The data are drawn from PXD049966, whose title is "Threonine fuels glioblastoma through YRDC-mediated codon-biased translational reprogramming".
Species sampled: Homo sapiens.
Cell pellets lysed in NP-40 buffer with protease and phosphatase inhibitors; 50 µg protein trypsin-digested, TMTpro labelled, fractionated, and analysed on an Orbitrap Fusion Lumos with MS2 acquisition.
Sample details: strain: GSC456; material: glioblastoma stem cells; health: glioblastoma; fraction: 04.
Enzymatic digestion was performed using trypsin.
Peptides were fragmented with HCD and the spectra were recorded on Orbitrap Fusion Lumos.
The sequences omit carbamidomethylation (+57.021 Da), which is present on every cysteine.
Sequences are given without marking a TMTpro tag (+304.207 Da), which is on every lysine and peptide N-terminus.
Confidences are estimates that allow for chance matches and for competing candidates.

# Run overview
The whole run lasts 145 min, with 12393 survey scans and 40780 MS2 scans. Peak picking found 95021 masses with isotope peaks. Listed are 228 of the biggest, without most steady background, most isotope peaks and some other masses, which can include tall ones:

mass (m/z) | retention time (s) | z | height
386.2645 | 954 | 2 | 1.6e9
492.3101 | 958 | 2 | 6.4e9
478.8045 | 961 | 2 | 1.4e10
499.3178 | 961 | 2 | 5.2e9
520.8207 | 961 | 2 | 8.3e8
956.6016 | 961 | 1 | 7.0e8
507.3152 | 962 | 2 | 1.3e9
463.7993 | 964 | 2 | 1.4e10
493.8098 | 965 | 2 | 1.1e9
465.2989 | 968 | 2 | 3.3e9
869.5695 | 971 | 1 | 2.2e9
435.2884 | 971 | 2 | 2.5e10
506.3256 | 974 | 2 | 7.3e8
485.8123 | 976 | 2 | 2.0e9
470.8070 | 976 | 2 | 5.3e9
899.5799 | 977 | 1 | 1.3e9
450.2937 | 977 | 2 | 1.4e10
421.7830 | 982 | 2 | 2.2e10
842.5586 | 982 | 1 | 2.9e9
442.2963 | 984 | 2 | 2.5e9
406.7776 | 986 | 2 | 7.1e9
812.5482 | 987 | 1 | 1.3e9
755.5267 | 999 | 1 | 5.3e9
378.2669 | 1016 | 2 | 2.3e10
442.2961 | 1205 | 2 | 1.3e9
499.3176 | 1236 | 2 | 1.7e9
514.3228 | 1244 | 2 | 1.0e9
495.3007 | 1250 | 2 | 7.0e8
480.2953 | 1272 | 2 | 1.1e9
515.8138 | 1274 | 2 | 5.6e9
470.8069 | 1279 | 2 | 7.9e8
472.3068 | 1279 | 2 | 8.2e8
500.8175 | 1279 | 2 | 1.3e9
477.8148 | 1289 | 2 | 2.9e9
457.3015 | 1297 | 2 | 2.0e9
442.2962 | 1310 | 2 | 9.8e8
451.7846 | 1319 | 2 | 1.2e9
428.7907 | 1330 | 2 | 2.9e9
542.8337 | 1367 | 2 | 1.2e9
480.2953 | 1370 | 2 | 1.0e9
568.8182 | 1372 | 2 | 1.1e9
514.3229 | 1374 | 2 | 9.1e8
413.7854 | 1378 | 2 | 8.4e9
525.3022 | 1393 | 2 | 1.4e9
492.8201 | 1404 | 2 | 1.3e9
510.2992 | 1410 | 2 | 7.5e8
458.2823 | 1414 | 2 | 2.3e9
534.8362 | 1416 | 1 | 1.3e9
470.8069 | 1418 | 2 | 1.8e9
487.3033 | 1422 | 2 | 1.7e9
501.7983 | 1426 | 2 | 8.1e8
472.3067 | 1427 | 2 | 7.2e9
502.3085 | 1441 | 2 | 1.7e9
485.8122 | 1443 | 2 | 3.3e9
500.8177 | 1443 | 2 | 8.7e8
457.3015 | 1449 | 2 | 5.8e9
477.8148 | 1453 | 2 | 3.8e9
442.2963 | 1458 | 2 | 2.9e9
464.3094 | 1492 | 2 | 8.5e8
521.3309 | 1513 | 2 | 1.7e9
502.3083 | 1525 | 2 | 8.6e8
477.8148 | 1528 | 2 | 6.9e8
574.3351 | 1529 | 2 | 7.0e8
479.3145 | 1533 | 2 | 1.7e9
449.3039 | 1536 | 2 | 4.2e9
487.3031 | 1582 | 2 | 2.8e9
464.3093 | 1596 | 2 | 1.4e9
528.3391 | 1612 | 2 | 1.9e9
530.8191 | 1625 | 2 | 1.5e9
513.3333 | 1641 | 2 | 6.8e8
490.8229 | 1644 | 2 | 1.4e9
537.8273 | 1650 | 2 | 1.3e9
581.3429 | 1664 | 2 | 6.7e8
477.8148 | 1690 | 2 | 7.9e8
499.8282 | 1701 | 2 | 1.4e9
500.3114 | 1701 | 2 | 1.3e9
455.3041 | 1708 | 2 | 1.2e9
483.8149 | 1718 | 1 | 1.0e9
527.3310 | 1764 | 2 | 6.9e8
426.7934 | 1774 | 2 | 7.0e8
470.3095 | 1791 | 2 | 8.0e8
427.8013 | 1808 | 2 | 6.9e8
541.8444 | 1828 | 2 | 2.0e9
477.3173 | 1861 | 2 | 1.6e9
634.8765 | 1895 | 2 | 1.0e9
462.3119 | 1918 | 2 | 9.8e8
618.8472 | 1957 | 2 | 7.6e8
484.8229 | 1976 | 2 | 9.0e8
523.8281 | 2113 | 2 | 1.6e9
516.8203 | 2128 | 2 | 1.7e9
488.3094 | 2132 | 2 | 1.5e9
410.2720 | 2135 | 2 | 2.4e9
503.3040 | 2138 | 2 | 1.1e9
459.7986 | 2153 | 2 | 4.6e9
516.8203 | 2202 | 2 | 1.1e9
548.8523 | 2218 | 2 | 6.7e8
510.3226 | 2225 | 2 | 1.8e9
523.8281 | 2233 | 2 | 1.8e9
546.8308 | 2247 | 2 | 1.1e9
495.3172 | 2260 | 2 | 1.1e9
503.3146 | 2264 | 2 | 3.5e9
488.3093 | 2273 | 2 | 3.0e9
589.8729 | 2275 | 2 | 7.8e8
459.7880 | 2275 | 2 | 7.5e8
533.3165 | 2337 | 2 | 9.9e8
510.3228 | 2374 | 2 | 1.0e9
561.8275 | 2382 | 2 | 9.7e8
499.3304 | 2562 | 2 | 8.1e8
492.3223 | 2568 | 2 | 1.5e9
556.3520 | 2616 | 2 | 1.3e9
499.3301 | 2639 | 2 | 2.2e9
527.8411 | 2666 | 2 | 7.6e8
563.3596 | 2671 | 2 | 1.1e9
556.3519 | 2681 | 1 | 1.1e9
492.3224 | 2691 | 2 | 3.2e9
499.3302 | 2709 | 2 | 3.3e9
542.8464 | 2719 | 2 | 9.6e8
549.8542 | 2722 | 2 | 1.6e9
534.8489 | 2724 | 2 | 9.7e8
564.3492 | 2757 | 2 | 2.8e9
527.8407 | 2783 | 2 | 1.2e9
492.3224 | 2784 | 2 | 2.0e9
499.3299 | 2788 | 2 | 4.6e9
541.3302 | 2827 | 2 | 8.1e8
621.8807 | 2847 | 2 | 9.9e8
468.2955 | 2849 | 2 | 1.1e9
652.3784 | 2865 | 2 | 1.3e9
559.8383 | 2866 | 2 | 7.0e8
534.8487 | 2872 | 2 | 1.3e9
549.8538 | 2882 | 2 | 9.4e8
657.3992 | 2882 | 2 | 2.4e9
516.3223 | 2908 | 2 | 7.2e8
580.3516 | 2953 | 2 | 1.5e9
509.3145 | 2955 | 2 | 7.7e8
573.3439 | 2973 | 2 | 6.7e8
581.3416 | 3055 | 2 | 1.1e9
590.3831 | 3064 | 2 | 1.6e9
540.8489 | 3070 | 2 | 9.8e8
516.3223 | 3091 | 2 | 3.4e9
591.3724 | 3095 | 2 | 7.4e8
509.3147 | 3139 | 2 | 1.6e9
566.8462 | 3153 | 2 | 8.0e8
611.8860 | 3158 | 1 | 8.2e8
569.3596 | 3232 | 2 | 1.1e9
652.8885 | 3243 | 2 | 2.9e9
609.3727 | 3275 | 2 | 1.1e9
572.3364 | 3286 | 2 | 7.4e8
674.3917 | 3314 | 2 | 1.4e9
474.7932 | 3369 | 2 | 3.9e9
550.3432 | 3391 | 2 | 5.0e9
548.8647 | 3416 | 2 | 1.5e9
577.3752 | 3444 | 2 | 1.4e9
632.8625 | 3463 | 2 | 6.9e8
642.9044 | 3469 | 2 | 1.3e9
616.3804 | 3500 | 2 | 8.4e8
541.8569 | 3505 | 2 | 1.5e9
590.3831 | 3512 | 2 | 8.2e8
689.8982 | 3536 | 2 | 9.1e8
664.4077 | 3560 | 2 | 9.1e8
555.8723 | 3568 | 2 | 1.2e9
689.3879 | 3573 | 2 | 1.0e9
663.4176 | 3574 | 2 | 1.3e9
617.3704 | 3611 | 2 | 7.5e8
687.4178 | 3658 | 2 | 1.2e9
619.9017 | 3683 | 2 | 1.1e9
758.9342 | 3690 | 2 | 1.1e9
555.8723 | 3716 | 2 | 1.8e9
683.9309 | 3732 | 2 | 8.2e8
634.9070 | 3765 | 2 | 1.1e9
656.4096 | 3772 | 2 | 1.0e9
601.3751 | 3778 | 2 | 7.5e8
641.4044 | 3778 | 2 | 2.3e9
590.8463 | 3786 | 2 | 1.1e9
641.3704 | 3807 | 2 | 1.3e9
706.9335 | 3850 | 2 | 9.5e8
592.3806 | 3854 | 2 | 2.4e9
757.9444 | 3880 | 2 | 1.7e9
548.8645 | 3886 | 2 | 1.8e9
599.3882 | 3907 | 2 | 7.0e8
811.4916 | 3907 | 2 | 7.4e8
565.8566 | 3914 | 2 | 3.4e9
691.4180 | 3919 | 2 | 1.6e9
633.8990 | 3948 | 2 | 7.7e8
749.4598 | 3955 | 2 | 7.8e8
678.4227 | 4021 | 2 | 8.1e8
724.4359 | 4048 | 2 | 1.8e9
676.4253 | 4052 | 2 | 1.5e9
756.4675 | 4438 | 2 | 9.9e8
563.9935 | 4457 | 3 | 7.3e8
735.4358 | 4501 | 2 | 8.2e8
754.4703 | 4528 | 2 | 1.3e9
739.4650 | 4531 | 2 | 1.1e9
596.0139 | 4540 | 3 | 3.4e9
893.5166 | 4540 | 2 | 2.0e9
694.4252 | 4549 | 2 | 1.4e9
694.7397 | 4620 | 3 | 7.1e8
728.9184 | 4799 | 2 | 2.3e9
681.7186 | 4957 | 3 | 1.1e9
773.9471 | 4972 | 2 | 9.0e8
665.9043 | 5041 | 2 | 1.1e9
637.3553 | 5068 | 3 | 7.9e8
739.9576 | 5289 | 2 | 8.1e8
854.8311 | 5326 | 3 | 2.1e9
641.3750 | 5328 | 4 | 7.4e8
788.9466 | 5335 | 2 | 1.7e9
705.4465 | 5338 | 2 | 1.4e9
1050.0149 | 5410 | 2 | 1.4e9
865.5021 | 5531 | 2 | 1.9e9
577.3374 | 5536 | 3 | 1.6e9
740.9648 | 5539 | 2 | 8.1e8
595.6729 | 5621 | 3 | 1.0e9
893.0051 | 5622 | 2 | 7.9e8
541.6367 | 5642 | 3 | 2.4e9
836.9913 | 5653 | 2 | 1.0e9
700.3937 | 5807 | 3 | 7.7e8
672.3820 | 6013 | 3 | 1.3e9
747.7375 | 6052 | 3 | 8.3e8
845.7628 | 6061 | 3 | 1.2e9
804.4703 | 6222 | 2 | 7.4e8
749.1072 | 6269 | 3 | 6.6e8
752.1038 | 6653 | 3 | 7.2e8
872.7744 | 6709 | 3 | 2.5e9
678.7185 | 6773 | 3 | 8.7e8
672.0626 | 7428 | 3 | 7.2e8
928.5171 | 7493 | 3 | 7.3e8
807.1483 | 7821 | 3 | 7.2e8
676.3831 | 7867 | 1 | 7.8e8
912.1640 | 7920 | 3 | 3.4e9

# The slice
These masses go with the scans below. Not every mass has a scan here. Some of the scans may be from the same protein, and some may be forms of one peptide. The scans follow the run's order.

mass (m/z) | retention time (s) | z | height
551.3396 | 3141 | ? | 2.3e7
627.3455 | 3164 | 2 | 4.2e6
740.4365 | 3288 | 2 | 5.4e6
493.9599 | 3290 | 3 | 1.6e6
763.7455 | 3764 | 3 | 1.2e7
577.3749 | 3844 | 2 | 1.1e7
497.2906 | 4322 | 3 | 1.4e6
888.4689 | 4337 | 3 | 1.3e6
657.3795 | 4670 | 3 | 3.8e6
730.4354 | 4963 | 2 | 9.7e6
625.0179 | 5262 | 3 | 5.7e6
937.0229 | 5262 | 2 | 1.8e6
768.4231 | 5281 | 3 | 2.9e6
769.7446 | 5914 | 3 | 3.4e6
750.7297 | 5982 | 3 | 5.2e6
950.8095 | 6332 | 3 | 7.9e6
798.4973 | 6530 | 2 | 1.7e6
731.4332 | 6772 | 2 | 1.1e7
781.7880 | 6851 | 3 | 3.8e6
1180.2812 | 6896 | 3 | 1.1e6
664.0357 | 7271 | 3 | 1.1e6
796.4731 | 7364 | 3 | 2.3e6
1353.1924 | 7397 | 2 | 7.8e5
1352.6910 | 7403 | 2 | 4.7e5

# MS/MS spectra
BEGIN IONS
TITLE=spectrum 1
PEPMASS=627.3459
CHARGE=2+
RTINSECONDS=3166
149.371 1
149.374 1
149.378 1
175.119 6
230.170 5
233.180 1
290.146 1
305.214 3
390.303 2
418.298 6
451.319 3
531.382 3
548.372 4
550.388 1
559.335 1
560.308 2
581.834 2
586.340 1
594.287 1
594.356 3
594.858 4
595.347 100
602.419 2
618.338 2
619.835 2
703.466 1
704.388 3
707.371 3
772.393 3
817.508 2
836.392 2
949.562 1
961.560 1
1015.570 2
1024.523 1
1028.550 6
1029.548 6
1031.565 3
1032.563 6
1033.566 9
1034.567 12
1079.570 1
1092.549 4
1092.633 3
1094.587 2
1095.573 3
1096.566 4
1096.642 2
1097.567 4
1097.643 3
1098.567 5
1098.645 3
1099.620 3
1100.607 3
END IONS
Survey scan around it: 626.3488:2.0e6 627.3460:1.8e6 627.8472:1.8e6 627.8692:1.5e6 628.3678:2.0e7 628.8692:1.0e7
Peak assignments: 175.119: y1 +R; 290.146: y2 +D; 836.392: y8; 418.298: b1 +L; 531.382: b2 +L; 602.419: b3 +A; 703.466: b4 +T; 817.508: b6 +GG; 1079.570: b8 +M(+15.99)D; 772.393: y8-CH4SO; 1015.570: b8-CH4SO; 390.303: a1; 595.347: p-CH4SO++; 618.338: p-H2O++; 305.214: whole tag
Assignment: LLATGGM(+15.99)DR [very likely]
Protein: Autophagy-related protein 16-1 (ATG16L1, Q676U5)

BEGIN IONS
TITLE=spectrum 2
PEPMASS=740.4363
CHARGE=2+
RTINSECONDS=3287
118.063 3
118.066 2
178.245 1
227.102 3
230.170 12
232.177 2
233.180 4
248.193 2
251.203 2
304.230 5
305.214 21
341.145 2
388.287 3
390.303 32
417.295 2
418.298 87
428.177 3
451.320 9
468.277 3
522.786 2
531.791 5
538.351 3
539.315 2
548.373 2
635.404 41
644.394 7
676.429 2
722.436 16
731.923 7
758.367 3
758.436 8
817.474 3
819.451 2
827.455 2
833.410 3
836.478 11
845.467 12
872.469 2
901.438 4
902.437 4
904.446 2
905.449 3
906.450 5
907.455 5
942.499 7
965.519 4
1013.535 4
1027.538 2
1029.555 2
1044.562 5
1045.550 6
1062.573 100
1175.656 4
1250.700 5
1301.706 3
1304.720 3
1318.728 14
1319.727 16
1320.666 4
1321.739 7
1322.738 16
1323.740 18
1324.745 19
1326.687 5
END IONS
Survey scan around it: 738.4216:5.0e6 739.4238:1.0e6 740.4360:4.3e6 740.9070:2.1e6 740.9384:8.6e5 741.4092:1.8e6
Peak assignments: 451.320: y1 +K; 538.351: y2 +S; 635.404: y3 +P; 722.436: y4 +S; 836.478: y5 +N; 965.519: y6 +E; 1062.573: y7 +P; 531.791: y7++; 418.298: b1 +L; 644.394: b3 +PE; 758.436: b4 +N; 845.467: b5 +S; 1029.555: b7 +PS; 819.451: y5-NH3; 1044.562: y7-H2O; 1045.550: y7-NH3; 522.786: y7-H2O++; 827.455: b5-H2O; 390.303: a1; 817.474: a5; 731.923: p-NH3++; 227.102: internal PE; 341.145: internal PEN; 428.177: internal PENS; 305.214: whole tag
Assignment: LPENSPSK [near certain]
Protein: ERO1-like protein beta (ERO1B, Q86YB8)

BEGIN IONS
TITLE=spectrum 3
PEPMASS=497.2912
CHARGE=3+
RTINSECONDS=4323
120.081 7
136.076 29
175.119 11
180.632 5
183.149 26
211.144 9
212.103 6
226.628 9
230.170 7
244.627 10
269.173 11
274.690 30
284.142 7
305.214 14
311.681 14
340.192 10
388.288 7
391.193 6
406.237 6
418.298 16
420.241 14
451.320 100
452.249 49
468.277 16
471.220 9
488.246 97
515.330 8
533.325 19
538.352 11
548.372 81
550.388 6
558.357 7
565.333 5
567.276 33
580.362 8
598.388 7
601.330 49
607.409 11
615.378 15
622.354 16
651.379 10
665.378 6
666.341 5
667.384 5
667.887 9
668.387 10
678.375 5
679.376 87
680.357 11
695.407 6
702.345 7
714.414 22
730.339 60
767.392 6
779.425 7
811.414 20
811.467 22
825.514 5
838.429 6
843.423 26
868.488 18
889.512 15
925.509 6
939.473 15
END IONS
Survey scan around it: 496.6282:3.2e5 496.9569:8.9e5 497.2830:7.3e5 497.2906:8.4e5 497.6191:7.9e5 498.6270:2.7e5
Peak assignments: 451.320: y1 +K; 548.372: y2 +P; 274.690: y2++; 420.241: b1 +D; 567.276: b2 +M(+15.99); 730.339: b3 +Y; 843.423: b4 +L; 666.341: b3-CH4SO; 779.425: b4-CH4SO; 702.345: a3; 136.076: immonium Y; 305.214: whole tag
Assignment: DM(+15.99)YLVPK [near certain]
Protein: DNA-directed RNA polymerase III subunit RPC3 (POLR3C, Q9BUI4)

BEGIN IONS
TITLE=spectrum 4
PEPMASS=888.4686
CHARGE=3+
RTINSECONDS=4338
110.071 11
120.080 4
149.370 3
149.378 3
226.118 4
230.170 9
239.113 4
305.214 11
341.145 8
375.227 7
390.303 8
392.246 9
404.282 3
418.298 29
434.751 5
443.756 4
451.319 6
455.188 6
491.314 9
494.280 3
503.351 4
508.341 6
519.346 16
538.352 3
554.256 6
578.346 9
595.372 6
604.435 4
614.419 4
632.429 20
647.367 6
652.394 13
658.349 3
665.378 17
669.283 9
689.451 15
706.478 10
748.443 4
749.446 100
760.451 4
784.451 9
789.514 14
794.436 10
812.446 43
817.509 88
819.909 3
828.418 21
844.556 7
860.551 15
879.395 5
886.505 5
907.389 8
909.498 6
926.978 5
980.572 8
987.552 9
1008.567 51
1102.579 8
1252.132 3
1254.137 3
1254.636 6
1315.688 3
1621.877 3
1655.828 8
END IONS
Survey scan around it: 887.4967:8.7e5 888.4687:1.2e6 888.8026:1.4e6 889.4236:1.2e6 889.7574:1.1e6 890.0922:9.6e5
Peak assignments: 451.319: y1 +K; 508.341: y2 +G; 595.372: y3 +S; 652.394: y4 +G; 749.446: y5 +P; 375.227: y5++; 886.505: y6 +H; 443.756: y6++; 987.552: y7 +T; 494.280: y7++; 1102.579: y8 +D; 1315.688: y10 +NV; 658.349: y10++; 1655.828: y13 +PQD; 828.418: y13++; 392.246: b1 +S; 491.314: b2 +V; 578.346: b3 +S; 665.378: b4 +S; 812.446: b5 +F; 909.498: b6 +P; 1008.567: b7 +V; 434.751: y6-H2O++; 819.909: y13-NH3++; 647.367: b4-H2O; 794.436: b5-H2O; 784.451: a5; 980.572: a7; 226.118: internal PQ; 239.113: internal TH; 341.145: internal PQD; 455.188: internal PQDN; 554.256: internal PQDNV; 669.283: internal PQDNVD; 110.071: immonium H; 120.080: immonium F; 305.214: whole tag
Assignment: SVSSFPVPQDNVDTHPGSGK [near certain]
Protein: Autophagy-related protein 16-1 (ATG16L1, Q676U5)

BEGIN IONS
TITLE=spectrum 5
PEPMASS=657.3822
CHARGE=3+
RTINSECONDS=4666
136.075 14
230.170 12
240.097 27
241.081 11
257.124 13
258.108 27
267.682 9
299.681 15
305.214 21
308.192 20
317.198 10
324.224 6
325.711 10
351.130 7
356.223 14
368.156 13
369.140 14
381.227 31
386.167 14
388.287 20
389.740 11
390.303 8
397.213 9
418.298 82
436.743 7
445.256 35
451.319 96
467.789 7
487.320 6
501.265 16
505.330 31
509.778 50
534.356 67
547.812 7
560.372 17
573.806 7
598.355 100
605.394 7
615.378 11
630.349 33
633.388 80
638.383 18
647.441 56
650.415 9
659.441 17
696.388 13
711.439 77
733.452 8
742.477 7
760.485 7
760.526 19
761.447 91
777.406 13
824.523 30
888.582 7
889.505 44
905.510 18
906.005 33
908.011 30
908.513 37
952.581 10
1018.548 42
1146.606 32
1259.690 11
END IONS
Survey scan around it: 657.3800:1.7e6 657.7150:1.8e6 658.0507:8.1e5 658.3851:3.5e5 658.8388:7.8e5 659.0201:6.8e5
Peak assignments: 451.319: y1 +K; 598.355: y2 +M(+15.99); 299.681: y2++; 711.439: y3 +L; 356.223: y3++; 824.523: y4 +L; 952.581: y5 +Q; 418.298: b1 +I; 505.330: b2 +S; 633.388: b3 +Q; 761.447: b4 +Q; 889.505: b5 +Q; 1018.548: b6 +E; 1146.606: b7 +Q; 1259.690: b8 +L; 534.356: y2-CH4SO; 267.682: y2-CH4SO++; 647.441: y3-CH4SO; 324.224: y3-CH4SO++; 760.526: y4-CH4SO; 888.582: y5-CH4SO; 487.320: b2-H2O; 615.378: b3-H2O; 390.303: a1; 605.394: a3; 733.452: a4; 240.097: internal QE-H2O; 257.124: internal QQ; 258.108: internal QE; 368.156: internal QQE-H2O; 386.167: internal QQE; 305.214: whole tag
Assignment: ISQQQEQLLM(+15.99)K [near certain]
Protein: Calmodulin-regulated spectrin-associated protein 1 (CAMSAP1, Q5T5Y3)

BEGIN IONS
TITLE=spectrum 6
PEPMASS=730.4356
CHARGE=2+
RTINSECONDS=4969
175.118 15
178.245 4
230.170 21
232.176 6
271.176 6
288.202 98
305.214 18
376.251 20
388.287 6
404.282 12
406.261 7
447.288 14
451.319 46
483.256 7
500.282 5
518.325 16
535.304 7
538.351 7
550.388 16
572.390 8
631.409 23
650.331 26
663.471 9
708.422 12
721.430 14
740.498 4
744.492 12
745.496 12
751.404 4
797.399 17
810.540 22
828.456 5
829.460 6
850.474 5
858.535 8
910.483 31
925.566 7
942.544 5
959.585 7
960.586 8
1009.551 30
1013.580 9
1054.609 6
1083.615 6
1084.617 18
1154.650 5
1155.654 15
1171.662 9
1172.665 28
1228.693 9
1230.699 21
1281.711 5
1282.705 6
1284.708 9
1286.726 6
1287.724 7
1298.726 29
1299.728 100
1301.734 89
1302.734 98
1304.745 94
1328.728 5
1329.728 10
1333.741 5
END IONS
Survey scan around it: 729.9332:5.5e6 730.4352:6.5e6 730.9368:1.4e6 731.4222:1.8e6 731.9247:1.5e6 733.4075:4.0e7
Peak assignments: 451.319: y1 +K; 550.388: y2 +V; 663.471: y3 +L; 810.540: y4 +F; 925.566: y5 +D; 1054.609: y6 +E; 406.261: b1 +T; 535.304: b2 +E; 650.331: b3 +D; 797.399: b4 +F; 910.483: b5 +L; 1009.551: b6 +V; 721.430: p-H2O++; 305.214: whole tag
Assignment: TEDFLVK [near certain]
Protein: Calmodulin-regulated spectrin-associated protein 1 (CAMSAP1, Q5T5Y3)

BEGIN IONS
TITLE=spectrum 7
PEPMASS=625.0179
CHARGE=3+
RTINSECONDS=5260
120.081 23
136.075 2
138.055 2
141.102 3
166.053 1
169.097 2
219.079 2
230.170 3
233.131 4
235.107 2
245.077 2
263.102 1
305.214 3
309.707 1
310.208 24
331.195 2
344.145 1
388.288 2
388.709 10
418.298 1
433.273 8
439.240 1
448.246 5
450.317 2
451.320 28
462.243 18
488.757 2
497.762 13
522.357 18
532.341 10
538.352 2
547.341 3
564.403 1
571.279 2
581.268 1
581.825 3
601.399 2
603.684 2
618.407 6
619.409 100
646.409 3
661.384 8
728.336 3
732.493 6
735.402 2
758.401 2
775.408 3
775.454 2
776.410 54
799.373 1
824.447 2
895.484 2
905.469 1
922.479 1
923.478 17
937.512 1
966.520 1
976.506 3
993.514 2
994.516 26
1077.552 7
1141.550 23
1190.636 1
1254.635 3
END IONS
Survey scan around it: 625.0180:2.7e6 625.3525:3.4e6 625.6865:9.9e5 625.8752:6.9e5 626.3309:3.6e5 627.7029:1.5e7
Peak assignments: 451.320: y1 +K; 522.357: y2 +A; 619.409: y3 +P; 310.208: y3++; 732.493: y4 +I; 433.273: b1 +Q; 532.341: b2 +V; 661.384: b3 +E; 776.410: b4 +D; 923.478: b5 +F; 994.516: b6 +A; 1141.550: b7 +M(+15.99); 1254.635: b8 +I; 601.399: y3-H2O; 758.401: b4-H2O; 905.469: b5-H2O; 976.506: b6-H2O; 1077.552: b7-CH4SO; 1190.636: b8-CH4SO; 895.484: a5; 966.520: a6; 603.684: p-CH4SO+++; 141.102: internal PA-CO; 169.097: internal PA; 219.079: internal AM(+15.99); 235.107: internal DF-CO; 245.077: internal ED; 263.102: internal DF; 344.145: internal VED; 120.081: immonium F; 305.214: whole tag
Assignment: QVEDFAM(+15.99)IPAK [near certain]
Protein: DNA-directed RNA polymerase III subunit RPC3 (POLR3C, Q9BUI4)

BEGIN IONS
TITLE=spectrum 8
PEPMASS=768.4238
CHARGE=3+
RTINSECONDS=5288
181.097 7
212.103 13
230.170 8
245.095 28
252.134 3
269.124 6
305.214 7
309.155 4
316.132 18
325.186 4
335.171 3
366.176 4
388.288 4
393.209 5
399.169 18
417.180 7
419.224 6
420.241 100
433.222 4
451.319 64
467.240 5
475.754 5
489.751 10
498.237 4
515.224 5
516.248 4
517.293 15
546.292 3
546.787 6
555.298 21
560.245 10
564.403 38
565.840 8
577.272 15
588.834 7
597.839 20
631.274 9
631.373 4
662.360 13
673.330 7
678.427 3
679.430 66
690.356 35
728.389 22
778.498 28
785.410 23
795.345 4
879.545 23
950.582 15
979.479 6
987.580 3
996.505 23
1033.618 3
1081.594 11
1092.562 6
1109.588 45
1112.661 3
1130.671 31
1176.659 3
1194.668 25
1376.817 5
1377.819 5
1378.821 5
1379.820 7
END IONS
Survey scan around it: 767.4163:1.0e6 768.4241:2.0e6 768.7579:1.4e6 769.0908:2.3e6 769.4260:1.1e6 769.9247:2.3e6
Peak assignments: 451.319: y1 +K; 564.403: y2 +I; 679.430: y3 +D; 778.498: y4 +V; 879.545: y5 +T; 950.582: y6 +A; 1194.668: y8 +PM(+15.99); 597.839: y8++; 420.241: b1 +D; 517.293: b2 +P; 728.389: b4 +PN; 785.410: b5 +G; 996.505: b7 +PN; 1109.588: b8 +L; 1033.618: y7-CH4SO; 1130.671: y8-CH4SO; 1176.659: y8-H2O; 565.840: y8-CH4SO++; 588.834: y8-H2O++; 979.479: b7-NH3; 1092.562: b8-NH3; 1081.594: a8; 212.103: internal PN; 245.095: internal PM(+15.99); 269.124: internal PNG; 309.155: internal PPN; 316.132: internal PM(+15.99)A; 325.186: internal PNL; 366.176: internal PPNG; 417.180: internal PM(+15.99)AT; 516.248: internal PM(+15.99)ATV; 577.272: internal PPNGPN; 631.274: internal PM(+15.99)ATVD; 305.214: whole tag
Assignment: DPPNGPNLPM(+15.99)ATVDIK [near certain]
Protein: Actin nucleation-promoting factor WASL (WASL, O00401)

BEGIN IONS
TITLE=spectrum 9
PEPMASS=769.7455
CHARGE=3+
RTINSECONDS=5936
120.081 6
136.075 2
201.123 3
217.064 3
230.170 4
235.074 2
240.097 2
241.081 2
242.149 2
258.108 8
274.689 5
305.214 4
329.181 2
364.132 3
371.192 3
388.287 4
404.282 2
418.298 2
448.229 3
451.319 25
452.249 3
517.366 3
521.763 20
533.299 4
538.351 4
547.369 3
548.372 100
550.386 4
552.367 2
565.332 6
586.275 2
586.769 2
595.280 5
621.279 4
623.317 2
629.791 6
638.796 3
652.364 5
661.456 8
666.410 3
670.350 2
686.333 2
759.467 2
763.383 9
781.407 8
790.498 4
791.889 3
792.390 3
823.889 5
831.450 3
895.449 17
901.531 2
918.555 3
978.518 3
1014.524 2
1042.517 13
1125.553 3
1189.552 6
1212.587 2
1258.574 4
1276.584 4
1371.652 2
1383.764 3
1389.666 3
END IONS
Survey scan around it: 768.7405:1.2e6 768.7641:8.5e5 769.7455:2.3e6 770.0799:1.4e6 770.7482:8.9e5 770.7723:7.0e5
Peak assignments: 451.319: y1 +K; 548.372: y2 +P; 274.689: y2++; 661.456: y3 +I; 790.498: y4 +E; 918.555: y5 +Q; 452.249: b1 +M(+15.99); 565.332: b2 +L; 652.364: b3 +S; 781.407: b4 +E; 895.449: b5 +N; 1042.517: b6 +F; 1189.552: b7 +M(+15.99); 1276.584: b8 +S; 1389.666: b9 +L; 901.531: y5-NH3; 831.450: b5-CH4SO; 978.518: b6-CH4SO; 1125.553: b7-CH4SO; 1212.587: b8-CH4SO; 1258.574: b8-H2O; 1371.652: b9-H2O; 1014.524: a6; 201.123: internal LS; 217.064: internal M(+15.99)S-H2O; 235.074: internal M(+15.99)S; 240.097: internal QE-H2O; 242.149: internal LQ; 258.108: internal QE; 329.181: internal SLQ; 371.192: internal LQE; 120.081: immonium F; 305.214: whole tag
Assignment: M(+15.99)LSENFM(+15.99)SLQEIPK [near certain]
Protein: DNA-directed RNA polymerase III subunit RPC3 (POLR3C, Q9BUI4)

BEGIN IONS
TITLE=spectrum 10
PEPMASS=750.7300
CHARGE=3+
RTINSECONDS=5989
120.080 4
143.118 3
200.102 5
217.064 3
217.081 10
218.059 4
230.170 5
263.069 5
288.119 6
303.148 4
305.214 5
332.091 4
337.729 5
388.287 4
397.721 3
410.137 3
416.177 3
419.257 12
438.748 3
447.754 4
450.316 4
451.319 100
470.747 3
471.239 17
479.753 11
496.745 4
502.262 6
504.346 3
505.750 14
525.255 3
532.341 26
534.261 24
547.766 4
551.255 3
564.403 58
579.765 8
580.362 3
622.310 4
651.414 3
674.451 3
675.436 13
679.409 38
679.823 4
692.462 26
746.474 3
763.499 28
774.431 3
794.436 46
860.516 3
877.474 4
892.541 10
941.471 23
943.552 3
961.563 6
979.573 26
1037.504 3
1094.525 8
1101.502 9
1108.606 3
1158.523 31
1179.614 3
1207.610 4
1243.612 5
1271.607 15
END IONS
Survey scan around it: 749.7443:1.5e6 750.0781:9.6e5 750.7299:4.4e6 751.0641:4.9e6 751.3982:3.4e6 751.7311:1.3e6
Peak assignments: 451.319: y1 +K; 564.403: y2 +L; 692.462: y3 +Q; 763.499: y4 +A; 892.541: y5 +E; 979.573: y6 +S; 419.257: b1 +N; 532.341: b2 +L; 679.409: b3 +F; 794.436: b4 +D; 941.471: b5 +M(+15.99); 1101.502: b6 +C; 1158.523: b7 +G; 1271.607: b8 +I; 674.451: y3-H2O; 675.436: y3-NH3; 746.474: y4-NH3; 961.563: y6-H2O; 877.474: b5-CH4SO; 1037.504: b6-CH4SO; 1094.525: b7-CH4SO; 1207.610: b8-CH4SO; 504.346: a2; 651.414: a3; 1243.612: a8; 200.102: internal AQ; 217.081: internal SE; 218.059: internal CG; 263.069: internal DM(+15.99); 288.119: internal SEA; 410.137: internal FDM(+15.99); 416.177: internal SEAQ; 120.080: immonium F; 305.214: whole tag
Assignment: NLFDM(+15.99)CGISEAQLK [near certain]
Protein: Actin nucleation-promoting factor WASL (WASL, O00401)

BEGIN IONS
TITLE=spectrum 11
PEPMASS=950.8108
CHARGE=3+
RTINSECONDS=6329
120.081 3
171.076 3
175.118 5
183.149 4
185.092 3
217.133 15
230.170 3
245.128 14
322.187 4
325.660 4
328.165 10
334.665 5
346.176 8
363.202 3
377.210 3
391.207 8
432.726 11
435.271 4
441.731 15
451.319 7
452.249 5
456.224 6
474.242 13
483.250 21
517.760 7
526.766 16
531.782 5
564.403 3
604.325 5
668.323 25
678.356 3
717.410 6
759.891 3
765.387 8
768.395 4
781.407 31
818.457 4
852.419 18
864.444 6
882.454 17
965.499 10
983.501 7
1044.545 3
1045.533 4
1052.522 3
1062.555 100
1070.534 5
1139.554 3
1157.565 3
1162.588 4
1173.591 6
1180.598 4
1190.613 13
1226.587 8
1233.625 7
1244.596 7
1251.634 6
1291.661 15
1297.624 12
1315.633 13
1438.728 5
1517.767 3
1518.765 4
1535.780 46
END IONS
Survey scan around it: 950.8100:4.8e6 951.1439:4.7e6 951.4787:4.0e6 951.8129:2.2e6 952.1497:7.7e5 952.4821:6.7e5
Peak assignments: 175.118: y1 +R; 322.187: y2 +F; 435.271: y3 +I; 678.356: y5 +NE; 765.387: y6 +S; 852.419: y7 +S; 965.499: y8 +L; 483.250: y8++; 1062.555: y9 +P; 531.782: y9++; 1190.613: y10 +Q; 1291.661: y11 +T; 1438.728: y12 +F; 1535.780: y13 +P; 768.395: y13++; 452.249: b1 +M(+15.99); 668.323: b3 +SE; 781.407: b4 +I; 882.454: b5 +T; 983.501: b6 +T; 1070.534: b7 +S; 1157.565: b8 +S; 1244.596: b9 +S; 1315.633: b10 +A; 1044.545: y9-H2O; 1045.533: y9-NH3; 1173.591: y10-NH3; 1517.767: y13-H2O; 1518.765: y13-NH3; 604.325: b3-CH4SO; 717.410: b4-CH4SO; 818.457: b5-CH4SO; 864.444: b5-H2O; 1052.522: b7-H2O; 1139.554: b8-H2O; 1180.598: b9-CH4SO; 1226.587: b9-H2O; 1251.634: b10-CH4SO; 1297.624: b10-H2O; 217.133: internal PF-CO; 245.128: internal PF; 328.165: internal PFT-H2O; 346.176: internal PFT; 120.081: immonium F
Assignment: M(+15.99)SEITTSSSAPFTQPLSSNEIFR [near certain]
Protein: DNA-directed RNA polymerase III subunit RPC3 (POLR3C, Q9BUI4)

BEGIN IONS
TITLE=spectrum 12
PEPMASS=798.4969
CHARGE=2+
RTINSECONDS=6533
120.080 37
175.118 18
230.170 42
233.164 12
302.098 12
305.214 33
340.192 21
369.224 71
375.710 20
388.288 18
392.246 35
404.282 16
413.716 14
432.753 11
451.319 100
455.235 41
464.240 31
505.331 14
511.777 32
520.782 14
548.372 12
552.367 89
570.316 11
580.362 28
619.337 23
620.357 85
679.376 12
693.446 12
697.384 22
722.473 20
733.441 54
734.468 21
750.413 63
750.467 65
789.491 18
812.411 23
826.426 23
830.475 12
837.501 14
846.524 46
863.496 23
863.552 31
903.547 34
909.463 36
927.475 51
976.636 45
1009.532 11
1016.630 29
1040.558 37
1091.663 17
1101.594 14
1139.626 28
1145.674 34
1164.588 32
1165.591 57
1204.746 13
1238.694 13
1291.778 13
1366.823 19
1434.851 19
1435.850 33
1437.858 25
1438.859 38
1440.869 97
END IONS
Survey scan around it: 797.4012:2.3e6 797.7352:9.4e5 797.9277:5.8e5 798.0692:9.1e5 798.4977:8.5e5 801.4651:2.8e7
Peak assignments: 451.319: y1 +K; 580.362: y2 +E; 693.446: y3 +L; 750.467: y4 +G; 863.552: y5 +L; 976.636: y6 +L; 1091.663: y7 +D; 1204.746: y8 +L; 392.246: b1 +S; 505.331: b2 +L; 620.357: b3 +D; 733.441: b4 +L; 846.524: b5 +L; 903.547: b6 +G; 1016.630: b7 +L; 1145.674: b8 +E; 789.491: p-H2O++; 305.214: whole tag
Assignment: SLDLLGLEK [near certain]
Protein: Tyrosyl-DNA phosphodiesterase 2 (TDP2, O95551)

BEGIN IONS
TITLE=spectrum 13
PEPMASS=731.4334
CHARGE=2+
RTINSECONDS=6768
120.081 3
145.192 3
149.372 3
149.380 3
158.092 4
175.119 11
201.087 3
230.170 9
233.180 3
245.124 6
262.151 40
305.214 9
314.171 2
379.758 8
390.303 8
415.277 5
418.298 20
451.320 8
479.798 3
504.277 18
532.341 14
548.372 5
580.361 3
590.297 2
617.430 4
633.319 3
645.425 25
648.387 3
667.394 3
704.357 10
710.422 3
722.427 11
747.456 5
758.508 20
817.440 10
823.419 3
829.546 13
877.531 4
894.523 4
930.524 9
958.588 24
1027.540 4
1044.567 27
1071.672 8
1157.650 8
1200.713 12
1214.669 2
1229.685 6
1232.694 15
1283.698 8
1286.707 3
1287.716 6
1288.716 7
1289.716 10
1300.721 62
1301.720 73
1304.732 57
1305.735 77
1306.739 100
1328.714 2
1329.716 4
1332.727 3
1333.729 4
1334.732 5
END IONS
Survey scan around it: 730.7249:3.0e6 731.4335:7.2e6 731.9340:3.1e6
Peak assignments: 175.119: y1 +R; 262.151: y2 +S; 504.277: y4 +LE; 633.319: y5 +E; 704.357: y6 +A; 817.440: y7 +I; 930.524: y8 +L; 1044.567: y9 +N; 418.298: b1 +L; 532.341: b2 +N; 645.425: b3 +L; 758.508: b4 +I; 829.546: b5 +A; 958.588: b6 +E; 1071.672: b7 +L; 1200.713: b8 +E; 158.092: y1-NH3; 245.124: y2-NH3; 1027.540: y9-NH3; 390.303: a1; 617.430: a3; 722.427: p-H2O++; 314.171: internal IAE; 305.214: whole tag
Assignment: LNLIAELESR [near certain]
Protein: Surfeit locus protein 1 (SURF1, Q15526)

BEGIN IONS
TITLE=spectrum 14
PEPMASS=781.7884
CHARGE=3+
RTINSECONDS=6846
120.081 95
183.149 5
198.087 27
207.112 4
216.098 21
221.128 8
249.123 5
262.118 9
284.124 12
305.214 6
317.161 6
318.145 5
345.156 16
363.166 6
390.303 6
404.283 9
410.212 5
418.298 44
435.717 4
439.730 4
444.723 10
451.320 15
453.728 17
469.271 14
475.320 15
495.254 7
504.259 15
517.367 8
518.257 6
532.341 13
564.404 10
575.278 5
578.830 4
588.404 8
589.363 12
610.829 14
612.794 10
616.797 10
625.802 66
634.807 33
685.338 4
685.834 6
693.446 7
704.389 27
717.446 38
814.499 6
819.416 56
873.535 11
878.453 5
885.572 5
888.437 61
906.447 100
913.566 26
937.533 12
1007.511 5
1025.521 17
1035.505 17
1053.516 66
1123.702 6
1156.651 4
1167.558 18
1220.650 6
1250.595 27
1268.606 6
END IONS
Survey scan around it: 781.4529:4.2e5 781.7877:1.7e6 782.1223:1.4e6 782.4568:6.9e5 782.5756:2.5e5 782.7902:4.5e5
Peak assignments: 451.320: y1 +K; 564.404: y2 +L; 693.446: y3 +E; 937.533: y5 +PM(+15.99); 469.271: y5++; 1220.650: y8 +PAD; 610.829: y8++; 404.283: b1 +V; 517.367: b2 +L; 588.404: b3 +A; 717.446: b4 +E; 814.499: b5 +P; 913.566: b6 +V; 1123.702: b8 +PL; 873.535: y5-CH4SO; 1156.651: y8-CH4SO; 578.830: y8-CH4SO++; 885.572: a6; 305.214: whole tag
Assignment: VLAEPVPLPADPM(+15.99)ELK [near certain]
Protein: Surfeit locus protein 1 (SURF1, Q15526)

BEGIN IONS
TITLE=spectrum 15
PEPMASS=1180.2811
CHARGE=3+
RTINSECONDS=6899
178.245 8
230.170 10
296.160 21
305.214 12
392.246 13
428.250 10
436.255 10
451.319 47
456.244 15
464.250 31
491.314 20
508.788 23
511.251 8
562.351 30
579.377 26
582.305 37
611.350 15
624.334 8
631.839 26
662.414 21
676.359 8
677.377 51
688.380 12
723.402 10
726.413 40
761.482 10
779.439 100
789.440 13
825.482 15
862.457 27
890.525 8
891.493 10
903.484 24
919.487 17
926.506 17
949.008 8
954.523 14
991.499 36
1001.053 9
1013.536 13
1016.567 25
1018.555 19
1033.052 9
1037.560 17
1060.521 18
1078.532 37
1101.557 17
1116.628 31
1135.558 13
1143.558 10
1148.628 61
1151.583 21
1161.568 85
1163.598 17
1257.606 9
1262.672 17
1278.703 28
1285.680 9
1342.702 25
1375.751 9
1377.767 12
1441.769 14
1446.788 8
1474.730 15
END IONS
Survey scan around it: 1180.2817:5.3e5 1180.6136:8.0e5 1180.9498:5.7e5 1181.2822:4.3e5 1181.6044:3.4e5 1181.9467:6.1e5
Peak assignments: 451.319: y1 +K; 579.377: y2 +Q; 726.413: y3 +M(+15.99); 825.482: y4 +V; 954.523: y5 +E; 1101.557: y6 +M(+15.99); 1285.680: y8 +AL; 1342.702: y9 +G; 1441.769: y10 +V; 949.008: y15++; 1033.052: y17++ +PA; 392.246: b1 +S; 491.314: b2 +V; 562.351: b3 +A; 677.377: b4 +D; 862.457: b6 +GQ; 991.499: b7 +E; 1078.532: b8 +S; 1474.730: b12; 662.414: y3-CH4SO; 761.482: y4-CH4SO; 890.525: y5-CH4SO; 1037.560: y6-CH4SO; 1278.703: y9-CH4SO; 1377.767: y10-CH4SO; 1001.053: y17-CH4SO++; 1060.521: b8-H2O; 1161.568: b9-H2O; 296.160: internal TPP; 456.244: internal PTSGI; 464.250: internal PPTPA; 511.251: internal PAPTSG; 305.214: whole tag
Assignment: SVADGQESTPPTPAPTSGIVGALM(+15.99)EVM(+15.99)QK [near certain]
Protein: Actin nucleation-promoting factor WASL (WASL, O00401)

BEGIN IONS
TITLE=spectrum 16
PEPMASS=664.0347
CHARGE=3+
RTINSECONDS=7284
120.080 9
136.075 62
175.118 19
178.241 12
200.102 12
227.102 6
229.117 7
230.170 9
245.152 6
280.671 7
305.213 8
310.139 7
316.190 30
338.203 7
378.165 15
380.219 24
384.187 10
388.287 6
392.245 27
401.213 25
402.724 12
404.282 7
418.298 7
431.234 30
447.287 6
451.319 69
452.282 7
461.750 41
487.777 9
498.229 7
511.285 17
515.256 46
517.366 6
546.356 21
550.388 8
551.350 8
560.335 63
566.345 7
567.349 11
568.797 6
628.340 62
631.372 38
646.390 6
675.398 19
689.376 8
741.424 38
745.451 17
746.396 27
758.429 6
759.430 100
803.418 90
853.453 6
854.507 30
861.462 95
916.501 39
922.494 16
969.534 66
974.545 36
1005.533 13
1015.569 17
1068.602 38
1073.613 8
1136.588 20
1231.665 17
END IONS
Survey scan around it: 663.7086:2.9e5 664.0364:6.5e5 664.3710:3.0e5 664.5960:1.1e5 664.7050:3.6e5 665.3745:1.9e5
Peak assignments: 175.118: y1 +R; 401.213: y3 +PE; 515.256: y4 +N; 628.340: y5 +L; 741.424: y6 +L; 854.507: y7 +L; 969.534: y8 +D; 1068.602: y9 +V; 1231.665: y10 +Y; 392.245: b1 +S; 560.335: b3 +PA; 631.372: b4 +A; 759.430: b5 +Q; 922.494: b6 +Y; 1136.588: b8 +VD; 384.187: y3-NH3; 498.229: y4-NH3; 200.102: internal AQ; 227.102: internal PE; 229.117: internal DL; 378.165: internal YVD; 136.075: immonium Y; 305.213: whole tag
Assignment: SPAAQYVDLLLNPER [near certain]
Protein: ERO1-like protein beta (ERO1B, Q86YB8)

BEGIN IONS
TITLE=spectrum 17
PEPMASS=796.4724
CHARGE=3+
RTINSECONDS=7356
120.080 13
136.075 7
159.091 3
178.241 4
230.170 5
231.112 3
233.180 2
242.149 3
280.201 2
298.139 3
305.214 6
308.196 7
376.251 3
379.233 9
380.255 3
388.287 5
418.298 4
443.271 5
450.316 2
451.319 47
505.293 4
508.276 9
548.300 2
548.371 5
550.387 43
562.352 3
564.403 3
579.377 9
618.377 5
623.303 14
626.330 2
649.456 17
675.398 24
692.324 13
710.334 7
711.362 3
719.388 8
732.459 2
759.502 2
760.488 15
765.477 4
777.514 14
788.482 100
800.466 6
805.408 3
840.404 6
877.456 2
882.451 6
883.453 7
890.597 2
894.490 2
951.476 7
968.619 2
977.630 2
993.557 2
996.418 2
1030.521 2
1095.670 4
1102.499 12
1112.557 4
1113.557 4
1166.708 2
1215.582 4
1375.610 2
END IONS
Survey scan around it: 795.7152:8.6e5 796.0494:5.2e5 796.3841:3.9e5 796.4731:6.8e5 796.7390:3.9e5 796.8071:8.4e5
Peak assignments: 451.319: y1 +K; 550.387: y2 +V; 649.456: y3 +V; 777.514: y4 +Q; 890.597: y5 +I; 977.630: y6 +S; 800.466: y12++; 376.251: b1 +A; 505.293: b2 +E; 618.377: b3 +L; 675.398: b4 +G; 788.482: b5 +L; 1095.670: b8 +PPL; 1166.708: b9 +A; 759.502: y4-H2O; 760.488: y4-NH3; 242.149: internal IQ; 308.196: internal LPP; 379.233: internal PPLA; 508.276: internal PPLAE; 623.303: internal PPLAED; 305.214: whole tag
Assignment: AELGLPPLAEDSIQVVK [near certain]
Protein: Striatin-interacting protein 2 (STRIP2, Q9ULQ0)

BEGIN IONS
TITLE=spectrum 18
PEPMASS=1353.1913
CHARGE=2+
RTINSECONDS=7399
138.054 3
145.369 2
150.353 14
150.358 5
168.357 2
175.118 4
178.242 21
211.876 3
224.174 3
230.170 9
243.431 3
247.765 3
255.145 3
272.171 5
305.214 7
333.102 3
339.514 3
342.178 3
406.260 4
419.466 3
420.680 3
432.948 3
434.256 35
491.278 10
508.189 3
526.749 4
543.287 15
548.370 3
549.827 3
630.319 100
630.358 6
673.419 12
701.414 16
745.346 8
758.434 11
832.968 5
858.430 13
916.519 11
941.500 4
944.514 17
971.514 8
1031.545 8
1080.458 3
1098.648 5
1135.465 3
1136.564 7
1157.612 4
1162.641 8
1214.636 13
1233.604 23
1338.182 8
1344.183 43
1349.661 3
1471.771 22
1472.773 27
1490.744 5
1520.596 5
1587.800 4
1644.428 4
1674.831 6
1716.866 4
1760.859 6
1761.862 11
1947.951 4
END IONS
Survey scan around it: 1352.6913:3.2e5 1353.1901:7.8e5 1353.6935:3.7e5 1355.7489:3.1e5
Peak assignments: 175.118: y1 +R; 272.171: y2 +P; 543.287: y5 +PSS; 630.319: y6 +S; 745.346: y7 +D; 858.430: y8 +L; 971.514: y9 +L; 1157.612: y11 +SV; 1214.636: y12 +G; 1471.771: y15 +GSL; 1760.859: y18 +SSD; 434.256: b1 +E; 491.278: b2 +G; 701.414: b4 +PL; 758.434: b5 +G; 944.514: b6 +W; 1031.545: b7 +S; 1233.604: b9 +SD; 1490.744: b12 +GSL; 255.145: y2-NH3; 342.178: y3-NH3; 406.260: a1; 673.419: a4; 916.519: a6; 1344.183: p-NH3++; 305.214: whole tag; 1472.773: y15 M+1; 1761.862: y18 M+1
Assignment: EGPLGWSSDGSLGSVLLDSPSSPR picked at isotope +1 [near certain]
Protein: LIM domain-containing protein 1 (LIMD1, Q9UGP4)

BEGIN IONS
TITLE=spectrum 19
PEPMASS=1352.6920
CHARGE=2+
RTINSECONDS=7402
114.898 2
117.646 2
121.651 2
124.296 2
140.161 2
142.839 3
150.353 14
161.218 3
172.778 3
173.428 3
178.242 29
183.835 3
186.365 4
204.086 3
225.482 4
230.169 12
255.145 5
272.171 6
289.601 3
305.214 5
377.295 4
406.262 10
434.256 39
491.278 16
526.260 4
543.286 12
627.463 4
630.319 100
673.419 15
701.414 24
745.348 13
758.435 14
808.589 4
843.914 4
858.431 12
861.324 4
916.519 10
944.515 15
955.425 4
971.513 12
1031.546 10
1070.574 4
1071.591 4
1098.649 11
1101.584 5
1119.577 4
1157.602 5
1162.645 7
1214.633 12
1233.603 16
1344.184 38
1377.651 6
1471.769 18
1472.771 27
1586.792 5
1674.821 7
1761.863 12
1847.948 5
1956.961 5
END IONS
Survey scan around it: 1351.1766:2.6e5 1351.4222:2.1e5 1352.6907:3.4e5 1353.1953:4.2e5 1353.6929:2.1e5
Peak assignments: 272.171: y2 +PR; 543.286: y5 +PSS; 630.319: y6 +S; 745.348: y7 +D; 858.431: y8 +L; 971.513: y9 +L; 1070.574: y10 +V; 1214.633: y12 +GS; 1471.769: y15 +GSL; 1586.792: y16 +D; 434.256: b1 +E; 491.278: b2 +G; 701.414: b4 +PL; 758.435: b5 +G; 944.515: b6 +W; 1031.546: b7 +S; 1233.603: b9 +SD; 1377.651: b11 +GS; 255.145: y2-NH3; 526.260: y5-NH3; 406.262: a1; 673.419: a4; 916.519: a6; 1344.184: p-NH3++; 305.214: whole tag; 1472.771: y15 M+1
Assignment: EGPLGWSSDGSLGSVLLDSPSSPR [near certain]
Protein: LIM domain-containing protein 1 (LIMD1, Q9UGP4)

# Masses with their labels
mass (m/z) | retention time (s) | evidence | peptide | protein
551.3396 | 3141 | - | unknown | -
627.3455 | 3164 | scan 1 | LLATGGM(+15.99)DR | ATG16L1
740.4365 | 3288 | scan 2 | LPENSPSK | ERO1B
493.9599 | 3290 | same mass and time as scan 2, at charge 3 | LPENSPSK | ERO1B
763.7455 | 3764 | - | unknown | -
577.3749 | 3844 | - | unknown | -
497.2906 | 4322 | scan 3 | DM(+15.99)YLVPK | POLR3C
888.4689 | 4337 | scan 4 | SVSSFPVPQDNVDTHPGSGK | ATG16L1
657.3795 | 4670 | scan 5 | ISQQQEQLLM(+15.99)K | CAMSAP1
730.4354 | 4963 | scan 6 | TEDFLVK | CAMSAP1
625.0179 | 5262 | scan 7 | QVEDFAM(+15.99)IPAK | POLR3C
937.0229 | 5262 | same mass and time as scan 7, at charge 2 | QVEDFAM(+15.99)IPAK | POLR3C
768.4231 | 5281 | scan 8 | DPPNGPNLPM(+15.99)ATVDIK | WASL
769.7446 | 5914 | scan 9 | M(+15.99)LSENFM(+15.99)SLQEIPK | POLR3C
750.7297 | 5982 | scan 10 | NLFDM(+15.99)CGISEAQLK | WASL
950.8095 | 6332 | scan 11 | M(+15.99)SEITTSSSAPFTQPLSSNEIFR | POLR3C
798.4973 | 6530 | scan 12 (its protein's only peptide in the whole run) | SLDLLGLEK | TDP2 (rests on one peptide)
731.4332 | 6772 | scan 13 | LNLIAELESR | SURF1
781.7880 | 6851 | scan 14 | VLAEPVPLPADPM(+15.99)ELK | SURF1
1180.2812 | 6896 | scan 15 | SVADGQESTPPTPAPTSGIVGALM(+15.99)EVM(+15.99)QK | WASL
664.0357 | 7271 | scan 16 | SPAAQYVDLLLNPER | ERO1B
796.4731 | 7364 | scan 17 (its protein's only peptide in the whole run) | AELGLPPLAEDSIQVVK | STRIP2 (rests on one peptide)
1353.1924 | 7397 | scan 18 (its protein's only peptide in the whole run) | EGPLGWSSDGSLGSVLLDSPSSPR picked at isotope +1 | LIMD1 (rests on one peptide)
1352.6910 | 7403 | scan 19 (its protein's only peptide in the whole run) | EGPLGWSSDGSLGSVLLDSPSSPR | LIMD1 (rests on one peptide)

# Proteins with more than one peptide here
- Scans 1 and 4: 2 peptides of Autophagy-related protein 16-1 (ATG16L1, Q676U5). These scans cover residues 287-306 and 336-344 of its 607 residues.
- Scans 2 and 16: 2 peptides of ERO1-like protein beta (ERO1B, Q86YB8). These scans cover residues 172-186 and 423-430 of its 467 residues.
- Scans 3, 7, 9 and 11: 4 peptides of DNA-directed RNA polymerase III subunit RPC3 (POLR3C, Q9BUI4). These scans cover residues 186-192, 273-295, 379-389 and 398-411 of its 534 residues.
- Scans 5 and 6: 2 peptides of Calmodulin-regulated spectrin-associated protein 1 (CAMSAP1, Q5T5Y3). These scans cover residues 954-960 and 1041-1051 of its 1602 residues.
- Scans 8, 10 and 15: 3 peptides of Actin nucleation-promoting factor WASL (WASL, O00401). These scans cover residues 150-165, 234-247 and 449-477 of its 505 residues.
- Scans 13 and 14: 2 peptides of Surfeit locus protein 1 (SURF1, Q15526). These scans cover residues 88-113 of its 300 residues.